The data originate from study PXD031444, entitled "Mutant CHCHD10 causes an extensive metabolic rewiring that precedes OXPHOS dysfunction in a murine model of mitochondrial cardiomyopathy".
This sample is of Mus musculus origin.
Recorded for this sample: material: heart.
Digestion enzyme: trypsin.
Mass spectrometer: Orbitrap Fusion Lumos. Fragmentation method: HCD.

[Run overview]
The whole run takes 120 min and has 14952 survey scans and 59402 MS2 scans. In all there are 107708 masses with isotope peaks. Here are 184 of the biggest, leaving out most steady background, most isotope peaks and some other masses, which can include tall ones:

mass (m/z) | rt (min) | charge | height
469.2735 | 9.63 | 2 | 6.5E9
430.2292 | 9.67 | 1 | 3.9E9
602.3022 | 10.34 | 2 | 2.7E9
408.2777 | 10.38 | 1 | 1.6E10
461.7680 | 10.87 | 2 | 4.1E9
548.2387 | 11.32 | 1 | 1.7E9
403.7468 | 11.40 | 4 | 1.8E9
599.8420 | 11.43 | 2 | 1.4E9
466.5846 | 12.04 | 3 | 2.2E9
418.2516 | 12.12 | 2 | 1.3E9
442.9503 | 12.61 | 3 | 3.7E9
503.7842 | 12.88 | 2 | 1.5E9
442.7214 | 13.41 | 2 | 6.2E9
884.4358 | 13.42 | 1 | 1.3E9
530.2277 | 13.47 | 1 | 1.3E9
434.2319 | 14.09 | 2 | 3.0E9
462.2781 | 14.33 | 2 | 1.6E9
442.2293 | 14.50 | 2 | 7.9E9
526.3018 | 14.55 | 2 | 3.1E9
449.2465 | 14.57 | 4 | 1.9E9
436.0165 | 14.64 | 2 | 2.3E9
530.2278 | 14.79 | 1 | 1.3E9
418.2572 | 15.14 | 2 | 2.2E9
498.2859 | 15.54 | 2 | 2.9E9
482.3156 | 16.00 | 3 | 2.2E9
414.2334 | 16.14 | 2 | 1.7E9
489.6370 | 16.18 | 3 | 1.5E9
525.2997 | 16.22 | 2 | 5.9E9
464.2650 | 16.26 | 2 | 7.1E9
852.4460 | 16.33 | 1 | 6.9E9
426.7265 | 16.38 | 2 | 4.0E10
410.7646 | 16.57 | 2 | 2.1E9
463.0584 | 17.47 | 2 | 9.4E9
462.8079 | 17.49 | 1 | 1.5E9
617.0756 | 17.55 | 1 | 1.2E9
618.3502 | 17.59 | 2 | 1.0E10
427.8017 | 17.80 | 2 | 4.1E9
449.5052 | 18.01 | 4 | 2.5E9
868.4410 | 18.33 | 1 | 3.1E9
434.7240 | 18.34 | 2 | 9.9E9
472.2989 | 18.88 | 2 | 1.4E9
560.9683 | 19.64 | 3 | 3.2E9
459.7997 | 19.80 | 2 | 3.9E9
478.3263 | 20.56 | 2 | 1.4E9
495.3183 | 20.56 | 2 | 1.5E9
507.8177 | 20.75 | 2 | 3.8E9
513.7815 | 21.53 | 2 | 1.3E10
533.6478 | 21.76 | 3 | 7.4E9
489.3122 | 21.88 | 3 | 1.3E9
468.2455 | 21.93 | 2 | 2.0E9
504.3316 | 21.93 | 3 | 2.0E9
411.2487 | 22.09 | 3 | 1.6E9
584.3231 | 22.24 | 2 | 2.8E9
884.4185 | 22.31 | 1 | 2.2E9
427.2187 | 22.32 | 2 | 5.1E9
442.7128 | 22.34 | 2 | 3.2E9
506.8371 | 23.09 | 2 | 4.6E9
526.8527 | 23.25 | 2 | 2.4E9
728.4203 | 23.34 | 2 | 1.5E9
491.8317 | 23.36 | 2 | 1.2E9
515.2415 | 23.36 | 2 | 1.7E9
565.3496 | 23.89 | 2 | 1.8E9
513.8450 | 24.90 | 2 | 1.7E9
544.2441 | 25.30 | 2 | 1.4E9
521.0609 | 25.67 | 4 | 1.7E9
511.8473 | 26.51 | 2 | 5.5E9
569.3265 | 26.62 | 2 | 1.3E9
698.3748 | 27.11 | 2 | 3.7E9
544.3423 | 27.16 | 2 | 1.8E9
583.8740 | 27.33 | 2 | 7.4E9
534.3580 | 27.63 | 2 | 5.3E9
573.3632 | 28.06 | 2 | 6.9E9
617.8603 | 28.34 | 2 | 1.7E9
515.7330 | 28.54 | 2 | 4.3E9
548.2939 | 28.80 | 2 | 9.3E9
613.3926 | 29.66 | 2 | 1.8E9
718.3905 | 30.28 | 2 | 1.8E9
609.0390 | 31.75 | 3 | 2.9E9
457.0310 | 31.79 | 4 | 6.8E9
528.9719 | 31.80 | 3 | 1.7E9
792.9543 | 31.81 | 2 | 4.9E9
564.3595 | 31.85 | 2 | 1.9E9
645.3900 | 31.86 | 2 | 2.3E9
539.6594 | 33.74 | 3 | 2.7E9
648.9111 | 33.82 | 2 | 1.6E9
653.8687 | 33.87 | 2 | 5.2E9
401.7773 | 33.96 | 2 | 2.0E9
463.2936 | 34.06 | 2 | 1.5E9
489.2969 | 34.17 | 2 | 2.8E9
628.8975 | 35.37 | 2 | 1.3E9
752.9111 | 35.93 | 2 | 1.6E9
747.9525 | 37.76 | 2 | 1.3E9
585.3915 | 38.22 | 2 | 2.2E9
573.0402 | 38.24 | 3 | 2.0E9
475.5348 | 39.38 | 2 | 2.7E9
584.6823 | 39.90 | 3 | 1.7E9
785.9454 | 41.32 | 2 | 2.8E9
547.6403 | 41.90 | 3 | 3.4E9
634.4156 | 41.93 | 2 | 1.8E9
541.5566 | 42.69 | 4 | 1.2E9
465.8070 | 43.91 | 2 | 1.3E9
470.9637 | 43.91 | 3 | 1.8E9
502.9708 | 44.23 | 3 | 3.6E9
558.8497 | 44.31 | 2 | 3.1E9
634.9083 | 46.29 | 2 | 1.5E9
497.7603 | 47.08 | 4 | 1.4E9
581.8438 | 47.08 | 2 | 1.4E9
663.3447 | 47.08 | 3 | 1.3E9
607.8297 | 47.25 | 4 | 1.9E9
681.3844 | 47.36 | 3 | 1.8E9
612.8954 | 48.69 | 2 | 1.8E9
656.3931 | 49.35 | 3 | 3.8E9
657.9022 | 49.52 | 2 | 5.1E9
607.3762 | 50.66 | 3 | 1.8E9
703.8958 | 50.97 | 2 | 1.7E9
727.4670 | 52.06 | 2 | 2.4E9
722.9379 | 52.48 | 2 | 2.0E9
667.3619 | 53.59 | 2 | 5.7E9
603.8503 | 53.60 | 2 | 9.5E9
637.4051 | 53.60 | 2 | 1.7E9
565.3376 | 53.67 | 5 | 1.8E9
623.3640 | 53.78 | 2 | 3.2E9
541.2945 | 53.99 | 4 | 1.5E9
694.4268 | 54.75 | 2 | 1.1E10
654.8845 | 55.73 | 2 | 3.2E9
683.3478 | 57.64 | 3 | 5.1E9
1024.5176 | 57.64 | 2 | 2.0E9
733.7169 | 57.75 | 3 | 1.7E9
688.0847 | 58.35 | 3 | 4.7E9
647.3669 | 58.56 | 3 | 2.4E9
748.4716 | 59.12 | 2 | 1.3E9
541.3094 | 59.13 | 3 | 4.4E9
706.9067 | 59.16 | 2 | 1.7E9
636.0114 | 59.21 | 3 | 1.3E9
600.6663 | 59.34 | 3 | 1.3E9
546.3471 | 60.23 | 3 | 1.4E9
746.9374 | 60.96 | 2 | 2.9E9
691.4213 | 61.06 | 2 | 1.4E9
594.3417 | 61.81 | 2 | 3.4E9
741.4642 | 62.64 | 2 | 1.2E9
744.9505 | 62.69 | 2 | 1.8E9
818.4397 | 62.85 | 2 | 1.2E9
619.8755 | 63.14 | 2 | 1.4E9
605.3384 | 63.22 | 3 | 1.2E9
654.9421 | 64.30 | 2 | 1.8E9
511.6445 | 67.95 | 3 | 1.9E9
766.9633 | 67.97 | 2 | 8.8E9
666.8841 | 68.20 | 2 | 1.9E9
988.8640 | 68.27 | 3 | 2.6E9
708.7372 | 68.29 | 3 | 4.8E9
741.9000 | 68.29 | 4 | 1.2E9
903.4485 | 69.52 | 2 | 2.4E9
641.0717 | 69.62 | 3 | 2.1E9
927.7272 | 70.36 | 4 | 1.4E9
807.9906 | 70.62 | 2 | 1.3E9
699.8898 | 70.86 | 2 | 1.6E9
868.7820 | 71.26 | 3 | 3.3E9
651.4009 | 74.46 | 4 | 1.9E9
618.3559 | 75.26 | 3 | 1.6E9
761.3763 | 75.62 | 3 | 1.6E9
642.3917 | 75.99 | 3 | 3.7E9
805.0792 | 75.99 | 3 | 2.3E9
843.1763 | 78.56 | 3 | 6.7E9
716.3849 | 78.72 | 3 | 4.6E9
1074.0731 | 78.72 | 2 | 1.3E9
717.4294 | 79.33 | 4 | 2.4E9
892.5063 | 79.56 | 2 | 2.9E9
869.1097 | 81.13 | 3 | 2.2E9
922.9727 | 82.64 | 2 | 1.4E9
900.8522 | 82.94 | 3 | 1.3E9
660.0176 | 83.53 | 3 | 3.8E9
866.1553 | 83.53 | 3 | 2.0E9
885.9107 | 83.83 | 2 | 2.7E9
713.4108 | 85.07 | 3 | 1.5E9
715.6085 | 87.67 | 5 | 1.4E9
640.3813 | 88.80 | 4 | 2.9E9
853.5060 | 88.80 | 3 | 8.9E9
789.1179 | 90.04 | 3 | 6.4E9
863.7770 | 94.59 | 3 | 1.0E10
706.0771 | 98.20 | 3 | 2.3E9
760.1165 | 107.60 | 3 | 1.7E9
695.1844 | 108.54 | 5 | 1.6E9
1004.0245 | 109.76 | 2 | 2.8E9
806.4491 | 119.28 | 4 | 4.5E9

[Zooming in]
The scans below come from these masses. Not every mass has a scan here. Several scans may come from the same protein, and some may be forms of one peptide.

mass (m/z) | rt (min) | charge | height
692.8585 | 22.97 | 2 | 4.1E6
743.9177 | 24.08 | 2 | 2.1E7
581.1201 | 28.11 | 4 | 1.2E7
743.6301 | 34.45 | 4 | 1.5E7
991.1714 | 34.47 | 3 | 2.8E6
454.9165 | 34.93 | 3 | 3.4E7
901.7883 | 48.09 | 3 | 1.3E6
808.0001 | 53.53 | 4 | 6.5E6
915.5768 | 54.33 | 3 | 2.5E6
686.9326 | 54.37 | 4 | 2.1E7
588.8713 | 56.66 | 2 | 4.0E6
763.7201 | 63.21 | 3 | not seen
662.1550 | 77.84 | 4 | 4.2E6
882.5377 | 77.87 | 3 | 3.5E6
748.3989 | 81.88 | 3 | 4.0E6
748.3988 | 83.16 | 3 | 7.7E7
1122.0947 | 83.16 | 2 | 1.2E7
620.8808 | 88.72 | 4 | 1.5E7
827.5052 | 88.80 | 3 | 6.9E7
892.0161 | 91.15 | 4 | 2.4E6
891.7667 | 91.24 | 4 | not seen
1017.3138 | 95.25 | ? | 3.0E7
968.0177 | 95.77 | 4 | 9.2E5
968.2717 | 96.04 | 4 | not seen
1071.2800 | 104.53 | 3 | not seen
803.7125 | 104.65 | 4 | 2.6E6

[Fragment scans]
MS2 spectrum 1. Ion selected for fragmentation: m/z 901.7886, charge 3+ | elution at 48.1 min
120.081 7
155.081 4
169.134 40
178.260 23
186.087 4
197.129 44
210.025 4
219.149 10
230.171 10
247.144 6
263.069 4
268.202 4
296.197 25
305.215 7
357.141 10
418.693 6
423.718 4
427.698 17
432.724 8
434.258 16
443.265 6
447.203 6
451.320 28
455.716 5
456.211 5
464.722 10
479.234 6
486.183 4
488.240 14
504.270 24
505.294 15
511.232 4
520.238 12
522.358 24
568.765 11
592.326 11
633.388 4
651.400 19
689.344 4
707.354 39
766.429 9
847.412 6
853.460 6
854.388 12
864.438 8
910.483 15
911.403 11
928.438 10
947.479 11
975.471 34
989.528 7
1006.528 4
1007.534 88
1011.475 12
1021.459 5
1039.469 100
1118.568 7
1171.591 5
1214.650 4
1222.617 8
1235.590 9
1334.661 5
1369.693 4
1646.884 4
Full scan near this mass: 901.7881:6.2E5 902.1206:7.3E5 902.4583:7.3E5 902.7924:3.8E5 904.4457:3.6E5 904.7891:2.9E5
First choice: [+304.2071]-EASDM[+15.9949]GQPVVFSQPGSDEAK[+304.2071]
Estimated probability: 99%
Other contenders: none close
Protein: Iron-sulfur cluster transfer protein NUBPL (Nubpl, Q9CWD8)
Peaks accounted for: [(120.081, "imm F"), (155.081, "int(PG)"), (169.134, "int(PV-28)"), (186.087, "int(GQ)"), (197.129, "int(PV)"), (219.149, "int(VF-28)"), (247.144, "int(VF)"), (263.069, "int(DM[+15.9949])"), (296.197, "int(PVV)"), (305.215, "intact tag"), (357.141, "int(PGSD)"), (434.258, "b1"), (443.265, "int(PVVF)"), (451.320, "y1"), (486.183, "int(PGSDE)"), (504.270, "y7^2"), (505.294, "b2"), (522.358, "y2"), (592.326, "b3"), (633.388, "y3-18"), (651.400, "y3"), (689.344, "b4-18"), (707.354, "b4"), (766.429, "y4"), (847.412, "b6-64"), (853.460, "y5"), (854.388, "b5"), (910.483, "y6"), (911.403, "b6"), (975.471, "b7-64"), (989.528, "y7-18"), (1007.534, "y7"), (1011.475, "a7"), (1021.459, "b7-18"), (1039.469, "b7"), (1118.568, "y8-17"), (1171.591, "b9-64"), (1222.617, "y9"), (1235.590, "b9"), (1334.661, "b10"), (1369.693, "y10"), (1646.884, "y13-18")]

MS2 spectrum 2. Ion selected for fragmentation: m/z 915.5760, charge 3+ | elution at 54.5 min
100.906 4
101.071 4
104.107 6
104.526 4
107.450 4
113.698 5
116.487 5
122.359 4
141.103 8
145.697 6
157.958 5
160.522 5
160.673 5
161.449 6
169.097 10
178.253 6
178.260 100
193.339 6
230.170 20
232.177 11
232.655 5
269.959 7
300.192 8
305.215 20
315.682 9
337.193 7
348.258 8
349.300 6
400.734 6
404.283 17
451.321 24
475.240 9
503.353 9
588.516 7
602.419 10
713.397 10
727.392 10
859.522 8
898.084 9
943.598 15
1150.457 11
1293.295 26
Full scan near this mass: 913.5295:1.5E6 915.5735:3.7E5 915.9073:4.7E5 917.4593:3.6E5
First choice: [+304.2071]-VVVAADK[+304.2071]AK[+304.2071]EQELK[+304.2071]
Estimated probability: 90%
Other contenders: none close
Protein: Titin (Ttn, A2ASS6)
Peaks accounted for: [(101.071, "imm Q"), (305.215, "intact tag"), (404.283, "b1"), (451.321, "y1"), (503.353, "b2"), (602.419, "b3"), (859.522, "b6"), (898.084, "b9^2"), (943.598, "y8^2")]

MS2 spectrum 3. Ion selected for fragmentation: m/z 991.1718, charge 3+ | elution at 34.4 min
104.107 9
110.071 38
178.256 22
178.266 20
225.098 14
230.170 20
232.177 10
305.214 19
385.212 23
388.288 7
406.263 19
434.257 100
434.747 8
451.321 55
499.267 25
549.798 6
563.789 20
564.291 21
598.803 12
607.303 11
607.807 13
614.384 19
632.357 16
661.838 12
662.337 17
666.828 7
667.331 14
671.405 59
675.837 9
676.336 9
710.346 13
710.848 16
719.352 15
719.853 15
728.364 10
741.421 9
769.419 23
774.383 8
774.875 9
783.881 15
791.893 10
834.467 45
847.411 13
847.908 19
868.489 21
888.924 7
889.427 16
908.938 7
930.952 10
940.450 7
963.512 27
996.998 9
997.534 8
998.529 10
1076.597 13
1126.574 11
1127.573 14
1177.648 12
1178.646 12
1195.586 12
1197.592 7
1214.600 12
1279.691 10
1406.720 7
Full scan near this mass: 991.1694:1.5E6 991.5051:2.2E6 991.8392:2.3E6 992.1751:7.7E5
First choice: [+304.2071]-EPTHVEESHSQQTTLEYGYK[+304.2071]
Estimated probability: 99%
Other contenders: none close
Protein: Titin (Ttn, A2ASS6)
Peaks accounted for: [(110.071, "imm H"), (225.098, "int(SH)"), (305.214, "intact tag"), (385.212, "b4^2"), (406.263, "a1"), (434.257, "b1"), (434.747, "b5^2"), (451.321, "y1"), (499.267, "b6^2"), (563.789, "b7^2"), (564.291, "b7^2+i"), (607.303, "b8^2"), (607.807, "b8^2+i"), (614.384, "y2"), (632.357, "b3"), (666.828, "b9-18^2"), (671.405, "y3"), (675.837, "b9^2"), (676.336, "b9^2+i"), (710.346, "b10-18^2"), (710.848, "b10-18^2+i"), (719.352, "b10^2"), (719.853, "b10^2+i"), (741.421, "a4"), (769.419, "b4"), (774.383, "b11-18^2"), (834.467, "y4"), (847.411, "b12^2"), (847.908, "b12^2+i"), (868.489, "b5"), (888.924, "b13-18^2"), (889.427, "b13-17^2"), (963.512, "y5"), (997.534, "b6"), (1076.597, "y6"), (1126.574, "b7"), (1127.573, "b7+i"), (1177.648, "y7"), (1178.646, "y7+i"), (1195.586, "b8-18")]

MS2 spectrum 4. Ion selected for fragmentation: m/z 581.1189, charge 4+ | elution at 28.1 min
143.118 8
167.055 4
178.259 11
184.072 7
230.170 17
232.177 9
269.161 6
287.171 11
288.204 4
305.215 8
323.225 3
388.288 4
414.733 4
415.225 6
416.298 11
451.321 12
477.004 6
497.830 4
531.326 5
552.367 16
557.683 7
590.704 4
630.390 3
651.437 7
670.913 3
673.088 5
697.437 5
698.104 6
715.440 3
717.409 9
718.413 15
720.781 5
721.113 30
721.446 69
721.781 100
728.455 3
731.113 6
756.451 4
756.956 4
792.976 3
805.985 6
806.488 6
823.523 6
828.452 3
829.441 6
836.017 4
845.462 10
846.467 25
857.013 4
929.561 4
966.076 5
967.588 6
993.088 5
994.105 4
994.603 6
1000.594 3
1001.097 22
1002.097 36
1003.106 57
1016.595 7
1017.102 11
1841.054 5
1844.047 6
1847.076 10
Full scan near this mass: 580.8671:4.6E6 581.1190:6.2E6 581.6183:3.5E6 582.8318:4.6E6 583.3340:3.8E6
First choice: [+304.2071]-K[+304.2071]EAEK[+304.2071]TAVTK[+304.2071]
Estimated probability: 90%
Other contenders: none close
Protein: Titin (Ttn, A2ASS6)
Peaks accounted for: [(305.215, "intact tag"), (451.321, "y1"), (552.367, "y2"), (557.683, "b7^3"), (590.704, "b8^3"), (651.437, "y3"), (728.455, "y8^2"), (792.976, "y9^2"), (806.488, "y5-17"), (823.523, "y5"), (836.017, "b7^2")]

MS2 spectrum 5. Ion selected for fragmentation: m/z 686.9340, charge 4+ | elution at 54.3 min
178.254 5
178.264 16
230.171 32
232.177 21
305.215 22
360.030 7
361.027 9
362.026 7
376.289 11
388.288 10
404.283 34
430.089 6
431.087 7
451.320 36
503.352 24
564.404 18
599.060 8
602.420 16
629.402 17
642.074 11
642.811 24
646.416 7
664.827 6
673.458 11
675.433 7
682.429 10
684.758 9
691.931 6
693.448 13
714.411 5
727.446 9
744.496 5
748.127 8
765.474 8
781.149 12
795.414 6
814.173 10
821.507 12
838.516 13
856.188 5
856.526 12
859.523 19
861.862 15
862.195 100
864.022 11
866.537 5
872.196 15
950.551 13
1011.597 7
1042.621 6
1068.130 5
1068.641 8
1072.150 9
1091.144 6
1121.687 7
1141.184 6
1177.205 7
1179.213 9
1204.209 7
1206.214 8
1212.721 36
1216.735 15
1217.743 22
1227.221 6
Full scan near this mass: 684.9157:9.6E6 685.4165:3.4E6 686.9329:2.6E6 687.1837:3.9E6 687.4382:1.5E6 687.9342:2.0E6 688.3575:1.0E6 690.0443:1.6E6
Same neutral mass as scan 2, at another charge and at about the same time. Recurring here: scan 2's b1, b2, b3, b6 and y1.
First choice: [+304.2071]-VVVAADK[+304.2071]AK[+304.2071]EQELK[+304.2071]
Estimated probability: 99%
Other contenders: none close
Protein: Titin (Ttn, A2ASS6)
Peaks accounted for: [(305.215, "intact tag"), (376.289, "a1"), (404.283, "b1"), (451.320, "y1"), (503.352, "b2"), (564.404, "y2"), (599.060, "b9^3"), (602.420, "b3"), (629.402, "y8^3"), (642.074, "b10^3"), (646.416, "b7^2"), (673.458, "b4"), (675.433, "y3-18"), (682.429, "p-18^4"), (684.758, "b11^3"), (691.931, "y6^2"), (693.448, "y3"), (727.446, "y7^2"), (744.496, "b5"), (748.127, "y12^3"), (765.474, "b13^3"), (781.149, "y13^3"), (821.507, "y4"), (859.523, "b6"), (950.551, "y5"), (1072.150, "y11^2"), (1121.687, "y12^2")]

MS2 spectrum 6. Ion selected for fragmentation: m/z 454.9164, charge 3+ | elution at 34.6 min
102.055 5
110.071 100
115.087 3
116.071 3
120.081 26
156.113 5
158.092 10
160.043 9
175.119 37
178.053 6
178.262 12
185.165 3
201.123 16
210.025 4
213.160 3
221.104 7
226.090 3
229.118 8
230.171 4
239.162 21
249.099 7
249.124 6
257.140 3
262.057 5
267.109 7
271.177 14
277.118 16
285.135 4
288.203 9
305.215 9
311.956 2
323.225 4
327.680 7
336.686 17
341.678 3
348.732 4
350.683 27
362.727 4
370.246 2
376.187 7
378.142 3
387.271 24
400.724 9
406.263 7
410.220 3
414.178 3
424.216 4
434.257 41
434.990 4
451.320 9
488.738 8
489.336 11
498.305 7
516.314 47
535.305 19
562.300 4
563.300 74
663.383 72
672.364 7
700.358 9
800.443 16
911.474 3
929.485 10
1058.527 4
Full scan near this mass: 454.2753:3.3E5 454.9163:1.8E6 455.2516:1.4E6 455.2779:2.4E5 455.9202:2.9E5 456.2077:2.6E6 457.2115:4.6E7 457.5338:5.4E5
First choice: [+304.2071]-EEHFEVLR
Estimated probability: 99%
Other contenders: none close
Protein: Titin (Ttn, A2ASS6)
Peaks accounted for: [(102.055, "imm E"), (110.071, "imm H"), (120.081, "imm F"), (158.092, "y1-17"), (175.119, "y1"), (185.165, "int(VL-28)"), (201.123, "int(EV-28)"), (213.160, "int(VL)"), (229.118, "int(EV)"), (249.099, "int(EH-18)"), (249.124, "int(FE-28)"), (257.140, "int(HF-28)"), (267.109, "int(EH)"), (271.177, "y2-17"), (277.118, "int(FE)"), (285.135, "int(HF)"), (288.203, "y2"), (305.215, "intact tag"), (341.678, "b3-18^2"), (350.683, "b3^2"), (370.246, "y3-17"), (376.187, "int(FEV)"), (387.271, "y3"), (400.724, "y6^2"), (406.263, "a1"), (414.178, "int(EHF)"), (424.216, "b4^2"), (434.257, "b1"), (488.738, "b5^2"), (498.305, "y4-18"), (516.314, "y4"), (535.305, "a2"), (563.300, "b2"), (663.383, "y5"), (672.364, "a3"), (700.358, "b3"), (800.443, "y6"), (911.474, "y7-18"), (929.485, "y7")]

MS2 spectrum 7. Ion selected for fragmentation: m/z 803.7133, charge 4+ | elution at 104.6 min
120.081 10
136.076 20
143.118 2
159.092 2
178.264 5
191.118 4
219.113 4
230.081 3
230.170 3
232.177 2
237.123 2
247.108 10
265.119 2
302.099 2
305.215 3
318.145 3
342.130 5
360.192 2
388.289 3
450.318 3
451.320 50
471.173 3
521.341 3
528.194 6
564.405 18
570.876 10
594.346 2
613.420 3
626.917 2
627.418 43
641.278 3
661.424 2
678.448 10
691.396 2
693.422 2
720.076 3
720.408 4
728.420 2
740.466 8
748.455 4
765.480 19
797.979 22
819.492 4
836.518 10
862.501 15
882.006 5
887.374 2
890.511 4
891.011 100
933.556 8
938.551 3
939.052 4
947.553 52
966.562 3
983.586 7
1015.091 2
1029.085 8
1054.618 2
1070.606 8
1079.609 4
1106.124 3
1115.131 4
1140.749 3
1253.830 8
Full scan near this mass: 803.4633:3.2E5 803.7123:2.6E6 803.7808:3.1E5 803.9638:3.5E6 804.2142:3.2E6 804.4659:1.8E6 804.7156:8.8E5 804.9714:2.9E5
First choice: [+304.2071]-ASLRIPVVLPEDEGIYTAFASNIK[+304.2071]
Estimated probability: 99%
Other contenders: none close
Protein: Titin (Ttn, A2ASS6)
Peaks accounted for: [(120.081, "imm F"), (136.076, "imm Y"), (191.118, "int(AF-28)"), (219.113, "int(AF)"), (237.123, "int(YT-28)"), (247.108, "int(YT-18)"), (265.119, "int(YT)"), (302.099, "int(DEG)"), (305.215, "intact tag"), (342.130, "int(PED)"), (451.320, "y1"), (471.173, "int(PEDE)"), (521.341, "b7^2"), (528.194, "int(PEDEG)"), (564.405, "y2"), (570.876, "b8^2"), (627.418, "b9^2"), (641.278, "int(PEDEGI)"), (661.424, "y3-17"), (678.448, "y3"), (740.466, "b11^2"), (748.455, "y4-17"), (765.480, "y4"), (797.979, "b12^2"), (819.492, "y5-17"), (836.518, "y5"), (862.501, "b13^2"), (882.006, "b14-18^2"), (891.011, "b14^2"), (938.551, "b15-18^2"), (939.052, "b15-18^2+i"), (947.553, "b15^2"), (966.562, "y6-17"), (983.586, "y6"), (1029.085, "b16^2"), (1054.618, "y7"), (1070.606, "b17-18^2"), (1079.609, "b17^2"), (1106.124, "b18-18^2"), (1115.131, "b18^2"), (1140.749, "b8"), (1253.830, "b9")]

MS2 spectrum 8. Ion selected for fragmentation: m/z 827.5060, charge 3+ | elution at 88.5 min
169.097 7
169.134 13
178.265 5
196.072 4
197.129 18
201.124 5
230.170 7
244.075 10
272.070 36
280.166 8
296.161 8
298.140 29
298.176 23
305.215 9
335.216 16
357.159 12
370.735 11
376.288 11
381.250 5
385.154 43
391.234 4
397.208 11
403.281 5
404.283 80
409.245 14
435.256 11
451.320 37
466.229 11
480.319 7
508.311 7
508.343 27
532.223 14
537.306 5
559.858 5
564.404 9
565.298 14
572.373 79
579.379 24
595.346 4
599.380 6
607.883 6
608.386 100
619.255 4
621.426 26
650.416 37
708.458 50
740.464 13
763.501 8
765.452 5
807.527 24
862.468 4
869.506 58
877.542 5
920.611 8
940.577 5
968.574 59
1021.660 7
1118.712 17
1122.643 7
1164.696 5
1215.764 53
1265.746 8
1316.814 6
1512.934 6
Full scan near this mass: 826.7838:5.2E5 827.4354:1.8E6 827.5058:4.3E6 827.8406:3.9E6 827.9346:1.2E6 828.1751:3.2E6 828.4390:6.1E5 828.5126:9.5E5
First choice: [+304.2071]-VPAPAEVPVTPPTLVSGLK[+304.2071]
Estimated probability: 99%
Other contenders: none close
Protein: Titin (Ttn, A2ASS6)
Peaks accounted for: [(169.097, "int(PA)"), (169.134, "int(VP-28)"), (197.129, "int(VP)"), (201.124, "int(VT)"), (280.166, "int(PVT-18)"), (296.161, "int(TPP)"), (298.140, "int(PAE)"), (298.176, "int(PVT)"), (305.215, "intact tag"), (376.288, "a1"), (397.208, "int(PAEV)"), (404.283, "b1"), (409.245, "int(PPTL)"), (451.320, "y1"), (466.229, "int(PAPAE)"), (508.311, "int(PPTLV)"), (559.858, "y8^2"), (564.404, "y2"), (565.298, "int(PAPAEV)"), (572.373, "b3"), (595.346, "int(PPTLVS)"), (599.380, "y9-18^2"), (608.386, "y9^2"), (621.426, "y3"), (708.458, "y4"), (740.464, "b5"), (807.527, "y5"), (869.506, "b6"), (920.611, "y6"), (940.577, "a7"), (968.574, "b7"), (1021.660, "y7"), (1118.712, "y8"), (1164.696, "b9"), (1215.764, "y9"), (1265.746, "b10"), (1316.814, "y10"), (1512.934, "y12")]

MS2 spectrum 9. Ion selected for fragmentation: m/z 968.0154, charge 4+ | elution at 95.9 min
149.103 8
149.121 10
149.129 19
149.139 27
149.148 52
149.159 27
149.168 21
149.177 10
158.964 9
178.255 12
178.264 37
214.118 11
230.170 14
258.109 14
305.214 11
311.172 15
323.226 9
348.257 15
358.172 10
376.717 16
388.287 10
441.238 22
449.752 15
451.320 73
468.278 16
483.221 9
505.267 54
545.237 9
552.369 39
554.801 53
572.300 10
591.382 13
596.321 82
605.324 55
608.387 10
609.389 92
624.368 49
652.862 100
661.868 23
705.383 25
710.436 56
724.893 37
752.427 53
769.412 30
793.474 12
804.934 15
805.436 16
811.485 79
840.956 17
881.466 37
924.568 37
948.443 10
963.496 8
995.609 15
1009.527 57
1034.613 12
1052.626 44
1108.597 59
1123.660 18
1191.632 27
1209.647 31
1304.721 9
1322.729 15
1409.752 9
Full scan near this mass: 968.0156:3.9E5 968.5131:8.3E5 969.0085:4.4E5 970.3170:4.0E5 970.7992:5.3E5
First choice: [+304.2071]-YGVQEQVTISGAAAAAASASVSSSFTAGAITTGTK[+304.2071]
Estimated probability: 99%
Other contenders: none close
Protein: Titin (Ttn, A2ASS6)
Peaks accounted for: [(214.118, "int(AAA)"), (258.109, "int(QE)"), (305.214, "intact tag"), (451.320, "y1"), (468.278, "b1"), (552.369, "y2"), (591.382, "y3-18"), (609.389, "y3"), (624.368, "b3"), (710.436, "y4"), (752.427, "b4"), (793.474, "y5-18"), (811.485, "y5"), (881.466, "b5"), (924.568, "y6"), (995.609, "y7"), (1009.527, "b6"), (1034.613, "y8-18"), (1052.626, "y8"), (1108.597, "b7"), (1123.660, "y9"), (1191.632, "b8-18"), (1209.647, "b8"), (1304.721, "b9-18"), (1322.729, "b9"), (1409.752, "b10")]

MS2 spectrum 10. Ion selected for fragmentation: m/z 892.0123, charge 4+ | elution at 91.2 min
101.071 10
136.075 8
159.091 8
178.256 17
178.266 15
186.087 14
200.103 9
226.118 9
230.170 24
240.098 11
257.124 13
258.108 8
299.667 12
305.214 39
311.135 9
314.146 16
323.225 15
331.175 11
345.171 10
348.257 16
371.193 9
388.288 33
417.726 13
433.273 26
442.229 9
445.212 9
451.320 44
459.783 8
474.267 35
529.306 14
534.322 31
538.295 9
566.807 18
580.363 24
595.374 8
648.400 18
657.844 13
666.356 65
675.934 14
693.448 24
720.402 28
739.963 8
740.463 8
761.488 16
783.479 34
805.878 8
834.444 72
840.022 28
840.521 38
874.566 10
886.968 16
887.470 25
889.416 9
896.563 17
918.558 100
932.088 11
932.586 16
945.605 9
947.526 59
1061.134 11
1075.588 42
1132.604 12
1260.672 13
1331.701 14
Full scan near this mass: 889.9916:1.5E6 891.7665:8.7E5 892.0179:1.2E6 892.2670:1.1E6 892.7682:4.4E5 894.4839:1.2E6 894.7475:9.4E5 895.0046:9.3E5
First choice: [+304.2071]-QTWNLQGQALEQAIISQK[+304.2071]PQLEK[+304.2071] selected as M+1
Estimated probability: 50%
Other contenders: [+304.2071]-QTWNLQGQALEQ[+0.9840]AIISQK[+304.2071]PQLEK[+304.2071] (45%)
Deamidation and a 13C precursor both add about 1 Da.
Protein: Tyrosine-protein kinase SYK (Syk, P48025)
Peaks accounted for under the best match: [(101.071, "imm Q"), (159.091, "imm W"), (186.087, "int(QG)"), (200.103, "int(QA)"), (226.118, "int(PQ)"), (240.098, "int(EQ-18)"), (257.124, "int(GQA)"), (258.108, "int(EQ)"), (305.214, "intact tag"), (314.146, "int(QGQ)"), (371.193, "int(LEQ)"), (433.273, "b1"), (442.229, "int(QALE)"), (451.320, "y1"), (459.783, "y5^2"), (534.322, "b2"), (580.363, "y2"), (648.400, "int(SQK[+304.2071])"), (675.934, "y6^2"), (693.448, "y3"), (720.402, "b3"), (739.963, "y7^2"), (740.463, "y7^2+i"), (761.488, "int(ISQK[+304.2071])"), (783.479, "y8^2"), (834.444, "b4"), (840.022, "y9^2"), (840.521, "y9^2+i"), (896.563, "y10^2"), (918.558, "y5"), (932.088, "y11^2"), (932.586, "y11^2+i"), (947.526, "b5"), (1075.588, "b6"), (1132.604, "b7"), (1260.672, "b8"), (1331.701, "b9")]

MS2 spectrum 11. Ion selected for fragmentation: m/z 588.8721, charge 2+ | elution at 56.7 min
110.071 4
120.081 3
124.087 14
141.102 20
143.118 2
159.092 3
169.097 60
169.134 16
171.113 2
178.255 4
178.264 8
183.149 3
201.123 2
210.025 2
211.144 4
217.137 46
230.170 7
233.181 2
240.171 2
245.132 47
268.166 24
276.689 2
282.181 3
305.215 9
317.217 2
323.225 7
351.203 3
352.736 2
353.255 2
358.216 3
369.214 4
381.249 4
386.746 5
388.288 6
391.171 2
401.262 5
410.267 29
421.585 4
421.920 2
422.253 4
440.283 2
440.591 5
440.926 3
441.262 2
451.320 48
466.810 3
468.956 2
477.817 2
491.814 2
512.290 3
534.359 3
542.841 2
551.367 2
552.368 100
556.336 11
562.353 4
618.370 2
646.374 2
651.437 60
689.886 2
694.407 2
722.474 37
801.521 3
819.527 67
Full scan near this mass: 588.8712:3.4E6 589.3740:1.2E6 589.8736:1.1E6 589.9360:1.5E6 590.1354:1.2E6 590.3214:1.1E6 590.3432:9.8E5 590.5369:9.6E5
First choice: LMIPAVTK[+304.2071]
Estimated probability: 99%
Other contenders: none close
Protein: Titin (Ttn, A2ASS6)
Peaks accounted for: [(141.102, "int(PA-28)"), (143.118, "int(AV-28)"), (169.097, "int(PA)"), (171.113, "int(AV)"), (183.149, "int(IP-28)"), (201.123, "int(VT)"), (211.144, "int(IP)"), (217.137, "a2"), (245.132, "b2"), (268.166, "int(PAV)"), (282.181, "int(IPA)"), (305.215, "intact tag"), (352.736, "y4-18^2"), (358.216, "b3"), (369.214, "int(PAVT)"), (381.249, "int(IPAV)"), (401.262, "y5-18^2"), (410.267, "y5^2"), (451.320, "y1"), (466.810, "y6^2"), (534.359, "y2-18"), (552.368, "y2"), (651.437, "y3"), (722.474, "y4"), (801.521, "y5-18"), (819.527, "y5")]

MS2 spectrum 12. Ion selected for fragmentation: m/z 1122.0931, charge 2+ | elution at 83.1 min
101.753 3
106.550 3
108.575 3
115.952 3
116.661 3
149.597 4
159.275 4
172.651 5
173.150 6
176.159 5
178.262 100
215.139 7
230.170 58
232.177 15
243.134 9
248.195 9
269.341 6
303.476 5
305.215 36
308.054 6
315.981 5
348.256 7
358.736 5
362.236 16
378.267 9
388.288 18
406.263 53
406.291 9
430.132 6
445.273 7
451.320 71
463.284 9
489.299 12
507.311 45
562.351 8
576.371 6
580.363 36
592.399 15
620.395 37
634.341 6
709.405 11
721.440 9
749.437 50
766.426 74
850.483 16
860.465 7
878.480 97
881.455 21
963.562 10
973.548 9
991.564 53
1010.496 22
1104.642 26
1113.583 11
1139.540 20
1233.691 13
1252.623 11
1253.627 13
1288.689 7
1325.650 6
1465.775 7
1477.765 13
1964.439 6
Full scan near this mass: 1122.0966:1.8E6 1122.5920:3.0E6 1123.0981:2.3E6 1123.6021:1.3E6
First choice: [+304.2071]-TTLEELLEEDGEEK[+304.2071]
Estimated probability: 99%
Other contenders: none close
Protein: Titin (Ttn, A2ASS6)
Peaks accounted for: [(215.139, "int(TL)"), (243.134, "int(LE)"), (305.215, "intact tag"), (378.267, "a1"), (406.263, "b1"), (451.320, "y1"), (489.299, "b2-18"), (507.311, "b2"), (562.351, "y2-18"), (580.363, "y2"), (592.399, "a3"), (620.395, "b3"), (709.405, "y3"), (721.440, "a4"), (749.437, "b4"), (766.426, "y4"), (850.483, "a5"), (860.465, "b5-18"), (878.480, "b5"), (881.455, "y5"), (963.562, "a6"), (973.548, "b6-18"), (991.564, "b6"), (1010.496, "y6"), (1104.642, "b7"), (1113.583, "p-17^2"), (1139.540, "y7"), (1233.691, "b8"), (1252.623, "y8"), (1253.627, "y8+i"), (1477.765, "b10")]

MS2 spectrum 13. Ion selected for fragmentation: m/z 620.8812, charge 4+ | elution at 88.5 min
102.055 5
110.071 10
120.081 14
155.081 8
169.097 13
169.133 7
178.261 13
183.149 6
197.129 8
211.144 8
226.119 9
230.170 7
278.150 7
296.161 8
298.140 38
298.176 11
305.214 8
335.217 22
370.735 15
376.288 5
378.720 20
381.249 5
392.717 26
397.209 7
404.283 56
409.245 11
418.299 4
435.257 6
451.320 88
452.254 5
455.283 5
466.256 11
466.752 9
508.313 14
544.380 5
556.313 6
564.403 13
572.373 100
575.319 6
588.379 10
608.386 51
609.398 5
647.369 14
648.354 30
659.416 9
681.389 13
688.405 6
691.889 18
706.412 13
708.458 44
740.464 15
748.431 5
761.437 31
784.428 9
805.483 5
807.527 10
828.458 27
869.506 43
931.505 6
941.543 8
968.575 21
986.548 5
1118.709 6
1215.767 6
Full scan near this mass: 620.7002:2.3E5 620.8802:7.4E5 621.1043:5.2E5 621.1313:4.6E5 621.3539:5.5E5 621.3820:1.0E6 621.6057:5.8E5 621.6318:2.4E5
The same neutral mass as scan 8, in a different charge state and at about the same time. The peaks in common include that scan's b7, y1, y2, y4, y5, y8, y9 and y9^2.
First choice: [+304.2071]-VPAPAEVPVTPPTLVSGLK[+304.2071]
Estimated probability: 99%
Other contenders: none close
Protein: Titin (Ttn, A2ASS6)
Peaks accounted for: [(102.055, "imm E"), (169.097, "int(PA)"), (169.133, "int(VP-28)"), (197.129, "int(VP)"), (278.150, "int(TPP-18)"), (296.161, "int(TPP)"), (298.140, "int(PAE)"), (298.176, "int(PVT)"), (305.214, "intact tag"), (376.288, "a1"), (397.209, "int(PAEV)"), (404.283, "b1"), (409.245, "int(PPTL)"), (451.320, "y1"), (508.313, "int(PPTLV)"), (544.380, "a3"), (564.403, "y2"), (572.373, "b3"), (608.386, "y9^2"), (708.458, "y4"), (740.464, "b5"), (807.527, "y5"), (869.506, "b6"), (968.575, "b7"), (1118.709, "y8"), (1215.767, "y9")]

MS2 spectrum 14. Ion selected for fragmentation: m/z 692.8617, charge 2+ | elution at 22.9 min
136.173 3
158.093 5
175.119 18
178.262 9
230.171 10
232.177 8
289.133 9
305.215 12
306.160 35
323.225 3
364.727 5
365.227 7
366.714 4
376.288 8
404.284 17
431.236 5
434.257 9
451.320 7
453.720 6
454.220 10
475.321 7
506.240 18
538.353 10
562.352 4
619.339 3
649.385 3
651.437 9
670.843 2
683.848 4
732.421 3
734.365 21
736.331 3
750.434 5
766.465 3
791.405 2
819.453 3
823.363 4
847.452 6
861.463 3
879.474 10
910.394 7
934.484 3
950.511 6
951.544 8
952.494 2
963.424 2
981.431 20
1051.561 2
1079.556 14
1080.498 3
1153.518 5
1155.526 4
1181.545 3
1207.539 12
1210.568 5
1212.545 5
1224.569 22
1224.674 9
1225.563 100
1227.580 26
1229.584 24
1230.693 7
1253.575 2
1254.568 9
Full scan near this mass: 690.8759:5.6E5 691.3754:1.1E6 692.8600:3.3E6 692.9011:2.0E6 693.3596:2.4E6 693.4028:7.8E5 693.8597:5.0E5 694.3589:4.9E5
First choice: [+304.2071]-VASSTEAEMR
Estimated probability: 90%
Other contenders: none close
Protein: Titin (Ttn, A2ASS6)
Peaks accounted for: [(158.093, "y1-17"), (175.119, "y1"), (289.133, "y2-17"), (305.215, "intact tag"), (306.160, "y2"), (376.288, "a1"), (404.284, "b1"), (475.321, "b2"), (506.240, "y4"), (562.352, "b3"), (649.385, "b4"), (683.848, "p-18^2"), (732.421, "b5-18"), (736.331, "y6"), (750.434, "b5"), (823.363, "y7"), (861.463, "b6-18"), (879.474, "b6"), (910.394, "y8"), (950.511, "b7"), (963.424, "y9-18"), (981.431, "y9"), (1051.561, "a8"), (1079.556, "b8")]

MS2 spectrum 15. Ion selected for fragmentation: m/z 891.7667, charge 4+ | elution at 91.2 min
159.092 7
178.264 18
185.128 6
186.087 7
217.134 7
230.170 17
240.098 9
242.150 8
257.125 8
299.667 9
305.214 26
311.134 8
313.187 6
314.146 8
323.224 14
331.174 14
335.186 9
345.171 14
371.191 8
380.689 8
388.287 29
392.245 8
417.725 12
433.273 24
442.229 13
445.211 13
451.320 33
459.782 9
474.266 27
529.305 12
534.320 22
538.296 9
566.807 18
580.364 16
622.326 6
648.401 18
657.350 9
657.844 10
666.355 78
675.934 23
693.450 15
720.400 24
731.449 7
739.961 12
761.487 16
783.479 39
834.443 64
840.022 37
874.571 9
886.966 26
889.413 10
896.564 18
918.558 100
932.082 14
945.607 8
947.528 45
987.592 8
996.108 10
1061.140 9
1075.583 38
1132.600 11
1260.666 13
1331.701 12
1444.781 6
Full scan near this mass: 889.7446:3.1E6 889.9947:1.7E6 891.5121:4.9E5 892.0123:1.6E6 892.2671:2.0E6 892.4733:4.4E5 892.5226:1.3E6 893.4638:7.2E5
First choice: [+304.2071]-QTWNLQGQALEQAIISQK[+304.2071]PQLEK[+304.2071]
Estimated probability: 99%
Other contenders: none close
Protein: Tyrosine-protein kinase SYK (Syk, P48025)
Peaks accounted for: [(159.092, "imm W"), (185.128, "int(AL)"), (186.087, "int(QG)"), (242.150, "int(LQ)"), (257.125, "int(GQA)"), (305.214, "intact tag"), (313.187, "int(QAL)"), (314.146, "int(QGQ)"), (371.191, "int(LEQ)"), (433.273, "b1"), (442.229, "int(QALE)"), (451.320, "y1"), (459.782, "y5^2"), (534.320, "b2"), (580.364, "y2"), (648.401, "int(SQK[+304.2071])"), (675.934, "y6^2"), (693.450, "y3"), (720.400, "b3"), (731.449, "y7-17^2"), (739.961, "y7^2"), (761.487, "int(ISQK[+304.2071])"), (783.479, "y8^2"), (834.443, "b4"), (840.022, "y9^2"), (896.564, "y10^2"), (918.558, "y5"), (932.082, "y11^2"), (947.528, "b5"), (987.592, "y12-17^2"), (996.108, "y12^2"), (1075.583, "b6"), (1132.600, "b7"), (1260.666, "b8"), (1331.701, "b9"), (1444.781, "b10")]

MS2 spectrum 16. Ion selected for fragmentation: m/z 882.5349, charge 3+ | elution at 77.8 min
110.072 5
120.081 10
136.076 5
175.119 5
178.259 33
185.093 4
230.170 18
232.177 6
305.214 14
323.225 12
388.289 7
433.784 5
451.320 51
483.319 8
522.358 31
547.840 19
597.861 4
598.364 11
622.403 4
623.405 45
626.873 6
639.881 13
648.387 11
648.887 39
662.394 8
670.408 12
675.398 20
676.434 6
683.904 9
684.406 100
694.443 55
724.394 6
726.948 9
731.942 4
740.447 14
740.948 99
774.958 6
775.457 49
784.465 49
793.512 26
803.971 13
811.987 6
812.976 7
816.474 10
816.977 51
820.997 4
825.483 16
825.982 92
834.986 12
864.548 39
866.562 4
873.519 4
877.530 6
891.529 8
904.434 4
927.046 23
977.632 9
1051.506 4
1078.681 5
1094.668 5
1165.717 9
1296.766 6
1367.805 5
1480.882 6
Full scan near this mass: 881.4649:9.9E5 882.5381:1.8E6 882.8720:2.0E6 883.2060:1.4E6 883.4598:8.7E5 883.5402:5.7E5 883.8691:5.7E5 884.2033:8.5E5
First choice: [+304.2071]-K[+304.2071]EVETTALSTIAVATAK[+304.2071]
Estimated probability: 99%
Other contenders: none close
Protein: Titin (Ttn, A2ASS6)
Peaks accounted for: [(305.214, "intact tag"), (433.784, "b2^2"), (451.320, "y1"), (483.319, "b3^2"), (522.358, "y2"), (547.840, "b4^2"), (598.364, "b5^2"), (623.405, "y3"), (639.881, "b6-18^2"), (648.887, "b6^2"), (675.398, "b7-18^2"), (676.434, "y4-18"), (684.406, "b7^2"), (694.443, "y4"), (731.942, "b8-18^2"), (740.948, "b8^2"), (775.457, "b9-18^2"), (784.465, "b9^2"), (793.512, "y5"), (825.982, "b10-18^2"), (834.986, "b10^2"), (864.548, "y6"), (866.562, "b2"), (891.529, "b11^2"), (927.046, "b12^2"), (977.632, "y7"), (1078.681, "y8"), (1094.668, "b4"), (1165.717, "y9"), (1296.766, "b6"), (1367.805, "b7"), (1480.882, "b8")]

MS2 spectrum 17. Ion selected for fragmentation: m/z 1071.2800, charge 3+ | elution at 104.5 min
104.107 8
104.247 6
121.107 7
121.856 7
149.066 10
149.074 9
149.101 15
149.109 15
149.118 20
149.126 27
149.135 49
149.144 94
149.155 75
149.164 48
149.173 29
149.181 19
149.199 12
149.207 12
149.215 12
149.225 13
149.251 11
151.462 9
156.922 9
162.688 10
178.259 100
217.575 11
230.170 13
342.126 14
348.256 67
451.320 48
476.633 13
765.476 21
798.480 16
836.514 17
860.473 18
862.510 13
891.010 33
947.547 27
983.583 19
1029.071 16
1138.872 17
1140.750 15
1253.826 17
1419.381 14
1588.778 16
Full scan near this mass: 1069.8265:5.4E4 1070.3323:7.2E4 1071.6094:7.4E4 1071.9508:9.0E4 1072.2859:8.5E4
Same neutral mass as scan 7, in a different charge state and at about the same time. Recurring here: scan 7's b13^2, b14^2, b15^2, b16^2, y1, y4, y5 and y6.
First choice: [+304.2071]-ASLRIPVVLPEDEGIYTAFASNIK[+304.2071]
Estimated probability: 90%
Other contenders: none close
Protein: Titin (Ttn, A2ASS6)
Peaks accounted for: [(342.126, "int(PED)"), (348.256, "a1"), (451.320, "y1"), (765.476, "y4"), (836.514, "y5"), (862.510, "b13^2"), (891.010, "b14^2"), (947.547, "b15^2"), (983.583, "y6"), (1029.071, "b16^2"), (1140.750, "b8"), (1253.826, "b9")]

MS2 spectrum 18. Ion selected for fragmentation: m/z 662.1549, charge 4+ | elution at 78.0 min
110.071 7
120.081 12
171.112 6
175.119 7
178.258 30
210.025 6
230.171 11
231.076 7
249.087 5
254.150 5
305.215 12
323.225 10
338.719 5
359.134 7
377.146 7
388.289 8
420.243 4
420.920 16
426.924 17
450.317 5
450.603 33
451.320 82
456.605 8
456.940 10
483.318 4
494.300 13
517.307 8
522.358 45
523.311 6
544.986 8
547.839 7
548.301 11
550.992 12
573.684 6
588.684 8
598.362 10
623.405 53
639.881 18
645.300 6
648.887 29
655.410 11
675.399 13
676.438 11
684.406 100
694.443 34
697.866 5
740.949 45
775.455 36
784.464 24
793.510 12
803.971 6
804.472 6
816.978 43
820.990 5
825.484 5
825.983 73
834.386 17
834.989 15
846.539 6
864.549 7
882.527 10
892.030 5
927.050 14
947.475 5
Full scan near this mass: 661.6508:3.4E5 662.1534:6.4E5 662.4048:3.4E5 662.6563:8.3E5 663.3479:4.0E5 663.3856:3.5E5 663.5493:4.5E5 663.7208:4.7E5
Same neutral mass as scan 16, in a different charge state and at about the same time. The peaks in common include that scan's b10^2, b12^2, y1, y2, y3, y4, y5 and y6.
First choice: [+304.2071]-K[+304.2071]EVETTALSTIAVATAK[+304.2071]
Estimated probability: 99%
Other contenders: none close
Protein: Titin (Ttn, A2ASS6)
Peaks accounted for: [(171.112, "int(AV)"), (305.215, "intact tag"), (338.719, "y4-18^2"), (451.320, "y1"), (483.318, "b3^2"), (522.358, "y2"), (547.839, "b4^2"), (598.362, "b5^2"), (623.405, "y3"), (639.881, "b6-18^2"), (648.887, "b6^2"), (675.399, "b7-18^2"), (676.438, "y4-18"), (684.406, "b7^2"), (694.443, "y4"), (740.949, "b8^2"), (775.455, "b9-18^2"), (784.464, "b9^2"), (793.510, "y5"), (825.983, "b10-18^2"), (834.989, "b10^2"), (846.539, "y6-18"), (864.549, "y6"), (882.527, "b11-18^2"), (927.050, "b12^2")]

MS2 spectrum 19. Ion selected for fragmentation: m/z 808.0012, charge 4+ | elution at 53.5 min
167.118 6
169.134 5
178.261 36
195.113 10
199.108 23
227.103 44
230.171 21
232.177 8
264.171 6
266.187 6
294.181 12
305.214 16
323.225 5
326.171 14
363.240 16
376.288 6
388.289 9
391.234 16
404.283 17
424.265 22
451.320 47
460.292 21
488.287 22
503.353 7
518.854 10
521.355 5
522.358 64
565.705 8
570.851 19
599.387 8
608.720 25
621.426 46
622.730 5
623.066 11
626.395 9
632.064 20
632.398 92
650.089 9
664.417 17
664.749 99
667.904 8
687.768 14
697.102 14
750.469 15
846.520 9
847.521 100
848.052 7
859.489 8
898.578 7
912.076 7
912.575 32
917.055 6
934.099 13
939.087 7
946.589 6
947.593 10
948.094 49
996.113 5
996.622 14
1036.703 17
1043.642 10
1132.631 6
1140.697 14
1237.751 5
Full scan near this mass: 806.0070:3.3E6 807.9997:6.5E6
First choice: [+304.2071]-VVTK[+304.2071]PK[+304.2071]EEAPPPPVPEVAK[+304.2071]
Estimated probability: 99%
Other contenders: none close
Protein: a variant or close relative of Titin (Ttn, A2ASS6)
Peaks accounted for: [(167.118, "int(PP-28)"), (195.113, "int(PP)"), (199.108, "int(PE-28)"), (227.103, "int(PE)"), (294.181, "int(PPV)"), (305.214, "intact tag"), (326.171, "int(VPE)"), (376.288, "a1"), (391.234, "int(PPPV)"), (404.283, "b1"), (424.265, "y5^2"), (451.320, "y1"), (488.287, "int(PPPPV)"), (503.353, "b2"), (518.854, "b4^2"), (522.358, "y2"), (565.705, "b7^3"), (570.851, "y8^2"), (608.720, "b8^3"), (621.426, "y3"), (632.398, "b9^3"), (664.749, "b10^3"), (667.904, "y10^2"), (697.102, "b11^3"), (750.469, "y4"), (847.521, "y5"), (848.052, "b7^2"), (859.489, "int(PK[+304.2071]EEA)"), (912.575, "b8^2"), (939.087, "b9-18^2"), (946.589, "y6"), (948.094, "b9^2"), (996.622, "b10^2"), (1036.703, "b4"), (1043.642, "y7"), (1140.697, "y8"), (1237.751, "y9")]

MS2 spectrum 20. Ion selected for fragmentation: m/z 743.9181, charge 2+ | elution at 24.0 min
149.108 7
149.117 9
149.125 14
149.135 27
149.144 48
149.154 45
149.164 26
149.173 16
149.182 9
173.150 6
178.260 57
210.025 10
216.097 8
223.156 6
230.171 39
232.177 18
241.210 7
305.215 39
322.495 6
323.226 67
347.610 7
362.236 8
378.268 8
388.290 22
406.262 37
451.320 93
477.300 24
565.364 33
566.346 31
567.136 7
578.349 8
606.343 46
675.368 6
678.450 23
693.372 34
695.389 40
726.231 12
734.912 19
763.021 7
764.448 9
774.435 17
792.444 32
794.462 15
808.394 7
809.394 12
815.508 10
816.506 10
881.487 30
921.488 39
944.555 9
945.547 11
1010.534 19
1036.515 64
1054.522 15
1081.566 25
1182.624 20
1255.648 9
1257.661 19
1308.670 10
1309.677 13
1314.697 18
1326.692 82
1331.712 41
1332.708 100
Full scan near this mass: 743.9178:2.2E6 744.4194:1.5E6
First choice: [+304.2071]-TAESVEDK[+304.2071]
Estimated probability: 99%
Other contenders: none close
Protein: a variant or close relative of Titin (Ttn, A2ASS6)
Peaks accounted for: [(305.215, "intact tag"), (378.268, "a1"), (406.262, "b1"), (451.320, "y1"), (477.300, "b2"), (566.346, "y2"), (578.349, "a3"), (606.343, "b3"), (675.368, "b4-18"), (693.372, "b4"), (695.389, "y3"), (734.912, "p-18^2"), (764.448, "a5"), (774.435, "b5-18"), (792.444, "b5"), (794.462, "y4"), (881.487, "y5"), (921.488, "b6"), (1010.534, "y6"), (1036.515, "b7"), (1081.566, "y7")]

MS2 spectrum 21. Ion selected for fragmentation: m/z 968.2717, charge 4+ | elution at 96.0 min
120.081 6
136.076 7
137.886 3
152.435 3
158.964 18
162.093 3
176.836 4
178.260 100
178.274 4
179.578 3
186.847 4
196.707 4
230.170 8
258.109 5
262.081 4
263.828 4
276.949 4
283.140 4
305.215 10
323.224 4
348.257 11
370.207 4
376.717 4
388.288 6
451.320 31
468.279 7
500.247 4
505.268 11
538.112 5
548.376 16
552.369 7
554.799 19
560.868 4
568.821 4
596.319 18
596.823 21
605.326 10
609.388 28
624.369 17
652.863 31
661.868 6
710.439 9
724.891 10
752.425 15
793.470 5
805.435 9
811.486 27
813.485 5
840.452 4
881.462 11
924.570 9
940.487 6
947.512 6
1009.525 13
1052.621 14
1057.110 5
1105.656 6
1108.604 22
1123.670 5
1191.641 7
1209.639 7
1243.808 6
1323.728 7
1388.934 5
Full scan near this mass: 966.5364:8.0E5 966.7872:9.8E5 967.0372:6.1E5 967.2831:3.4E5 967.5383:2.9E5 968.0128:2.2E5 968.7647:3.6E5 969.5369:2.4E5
First choice: [+304.2071]-YGVQEQVTISGAAAAAASASVSSSFTAGAITTGTK[+304.2071] selected as M+1
Estimated probability: 90%
Other contenders: none close
Protein: Titin (Ttn, A2ASS6)
Peaks accounted for: [(120.081, "imm F"), (136.076, "imm Y"), (305.215, "intact tag"), (451.320, "y1"), (468.279, "b1"), (552.369, "y2"), (609.388, "y3"), (624.369, "b3"), (710.439, "y4"), (752.425, "b4"), (793.470, "y5-18"), (811.486, "y5"), (881.462, "b5"), (924.570, "y6"), (1009.525, "b6"), (1052.621, "y8"), (1105.656, "y9-18"), (1108.604, "b7"), (1123.670, "y9"), (1191.641, "b8-18"), (1209.639, "b8")]

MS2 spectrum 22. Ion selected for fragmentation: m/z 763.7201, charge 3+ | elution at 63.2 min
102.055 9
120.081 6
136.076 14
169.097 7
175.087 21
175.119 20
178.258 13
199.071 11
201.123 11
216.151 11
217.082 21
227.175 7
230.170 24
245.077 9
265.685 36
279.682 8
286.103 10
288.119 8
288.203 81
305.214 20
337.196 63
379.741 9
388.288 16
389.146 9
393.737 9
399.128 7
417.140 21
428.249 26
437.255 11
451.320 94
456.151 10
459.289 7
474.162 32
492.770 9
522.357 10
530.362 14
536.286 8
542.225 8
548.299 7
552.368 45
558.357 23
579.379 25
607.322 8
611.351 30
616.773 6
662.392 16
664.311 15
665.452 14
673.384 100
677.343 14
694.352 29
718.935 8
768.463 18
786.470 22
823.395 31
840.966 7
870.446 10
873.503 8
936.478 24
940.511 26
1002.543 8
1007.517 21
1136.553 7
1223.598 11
First choice: [+304.2071]-M[+15.9949]AVDISESEAIESGFDIR
Estimated probability: 90%
Other contenders: none close
Protein: Titin (Ttn, A2ASS6)
Peaks accounted for: [(102.055, "imm E"), (120.081, "imm F"), (175.119, "y1"), (288.203, "y2"), (305.214, "intact tag"), (459.289, "b2-64"), (558.357, "b3-64"), (607.322, "y5"), (673.384, "b4-64"), (694.352, "y6"), (786.470, "b5-64"), (823.395, "y7"), (873.503, "b6-64"), (936.478, "y8"), (1002.543, "b7-64"), (1007.517, "y9"), (1136.553, "y10"), (1223.598, "y11")]

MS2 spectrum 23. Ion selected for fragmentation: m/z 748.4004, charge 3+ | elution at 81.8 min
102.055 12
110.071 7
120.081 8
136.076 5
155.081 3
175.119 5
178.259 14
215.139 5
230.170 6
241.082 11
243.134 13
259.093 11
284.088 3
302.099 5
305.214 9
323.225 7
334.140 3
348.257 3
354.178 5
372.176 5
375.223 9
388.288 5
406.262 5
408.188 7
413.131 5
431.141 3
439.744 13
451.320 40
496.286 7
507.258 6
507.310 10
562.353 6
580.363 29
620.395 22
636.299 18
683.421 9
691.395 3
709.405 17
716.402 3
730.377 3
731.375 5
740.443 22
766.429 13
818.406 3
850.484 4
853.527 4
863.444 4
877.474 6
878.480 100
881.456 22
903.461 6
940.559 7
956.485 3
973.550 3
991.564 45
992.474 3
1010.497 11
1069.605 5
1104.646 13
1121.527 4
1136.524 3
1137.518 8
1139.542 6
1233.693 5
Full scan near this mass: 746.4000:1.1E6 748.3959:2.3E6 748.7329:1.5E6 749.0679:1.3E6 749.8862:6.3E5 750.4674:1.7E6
The same neutral mass as scan 12, at another charge. Shared peaks include that scan's b8, y1, y2, y3, y4, y5, y6 and y7.
First choice: [+304.2071]-TTLEELLEEDGEEK[+304.2071]
Estimated probability: 99%
Other contenders: none close
Protein: Titin (Ttn, A2ASS6)
Peaks accounted for: [(102.055, "imm E"), (215.139, "int(TL)"), (241.082, "int(EE-18)"), (243.134, "int(LE)"), (259.093, "int(EE)"), (284.088, "int(EDG-18)"), (302.099, "int(EDG)"), (305.214, "intact tag"), (372.176, "int(LEE)"), (406.262, "b1"), (431.141, "int(EEDG)"), (451.320, "y1"), (507.310, "b2"), (562.353, "y2-18"), (580.363, "y2"), (620.395, "b3"), (691.395, "y3-18"), (709.405, "y3"), (766.429, "y4"), (850.484, "a5"), (863.444, "y5-18"), (878.480, "b5"), (881.456, "y5"), (973.550, "b6-18"), (991.564, "b6"), (1010.497, "y6"), (1104.646, "b7"), (1121.527, "y7-18"), (1139.542, "y7"), (1233.693, "b8")]

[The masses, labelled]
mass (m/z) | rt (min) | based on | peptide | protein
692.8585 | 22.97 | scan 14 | [+304.2071]-VASSTEAEMR | Ttn
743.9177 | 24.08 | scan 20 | [+304.2071]-TAESVEDK[+304.2071] | a variant or close relative of Ttn
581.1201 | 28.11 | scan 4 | [+304.2071]-K[+304.2071]EAEK[+304.2071]TAVTK[+304.2071] | Ttn
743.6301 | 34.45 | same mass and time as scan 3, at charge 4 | [+304.2071]-EPTHVEESHSQQTTLEYGYK[+304.2071] | Ttn
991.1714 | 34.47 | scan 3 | [+304.2071]-EPTHVEESHSQQTTLEYGYK[+304.2071] | Ttn
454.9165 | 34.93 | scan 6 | [+304.2071]-EEHFEVLR | Ttn
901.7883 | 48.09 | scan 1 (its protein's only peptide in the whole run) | [+304.2071]-EASDM[+15.9949]GQPVVFSQPGSDEAK[+304.2071] | Nubpl (rests on one peptide)
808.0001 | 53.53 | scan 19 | [+304.2071]-VVTK[+304.2071]PK[+304.2071]EEAPPPPVPEVAK[+304.2071] | a variant or close relative of Ttn
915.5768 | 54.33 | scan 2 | [+304.2071]-VVVAADK[+304.2071]AK[+304.2071]EQELK[+304.2071] | Ttn
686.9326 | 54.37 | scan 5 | [+304.2071]-VVVAADK[+304.2071]AK[+304.2071]EQELK[+304.2071] | Ttn
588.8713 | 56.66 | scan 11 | LMIPAVTK[+304.2071] | Ttn
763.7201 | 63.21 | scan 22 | [+304.2071]-M[+15.9949]AVDISESEAIESGFDIR | Ttn
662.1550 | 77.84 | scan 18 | [+304.2071]-K[+304.2071]EVETTALSTIAVATAK[+304.2071] | Ttn
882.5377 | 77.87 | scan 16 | [+304.2071]-K[+304.2071]EVETTALSTIAVATAK[+304.2071] | Ttn
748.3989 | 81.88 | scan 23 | [+304.2071]-TTLEELLEEDGEEK[+304.2071] | Ttn
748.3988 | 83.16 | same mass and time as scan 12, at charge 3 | [+304.2071]-TTLEELLEEDGEEK[+304.2071] | Ttn
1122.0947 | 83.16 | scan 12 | [+304.2071]-TTLEELLEEDGEEK[+304.2071] | Ttn
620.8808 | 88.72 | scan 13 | [+304.2071]-VPAPAEVPVTPPTLVSGLK[+304.2071] | Ttn
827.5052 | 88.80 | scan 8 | [+304.2071]-VPAPAEVPVTPPTLVSGLK[+304.2071] | Ttn
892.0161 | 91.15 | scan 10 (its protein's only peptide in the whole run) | [+304.2071]-QTWNLQGQALEQAIISQK[+304.2071]PQLEK[+304.2071] selected as M+1 (uncertain) | Syk (rests on one peptide)
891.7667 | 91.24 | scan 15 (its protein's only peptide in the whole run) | [+304.2071]-QTWNLQGQALEQAIISQK[+304.2071]PQLEK[+304.2071] | Syk (rests on one peptide)
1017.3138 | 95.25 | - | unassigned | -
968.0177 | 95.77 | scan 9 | [+304.2071]-YGVQEQVTISGAAAAAASASVSSSFTAGAITTGTK[+304.2071] | Ttn
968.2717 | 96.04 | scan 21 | [+304.2071]-YGVQEQVTISGAAAAAASASVSSSFTAGAITTGTK[+304.2071] selected as M+1 | Ttn
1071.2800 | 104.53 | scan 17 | [+304.2071]-ASLRIPVVLPEDEGIYTAFASNIK[+304.2071] | Ttn
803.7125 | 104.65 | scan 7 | [+304.2071]-ASLRIPVVLPEDEGIYTAFASNIK[+304.2071] | Ttn

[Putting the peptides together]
- Scans 2, 3, 4, 5, 6, 7, 8, 9, 11, 12, 13, 14, 16, 17, 18, 19, 20, 21, 22 and 23: 14 peptides of Titin (Ttn, A2ASS6) or of its close relatives.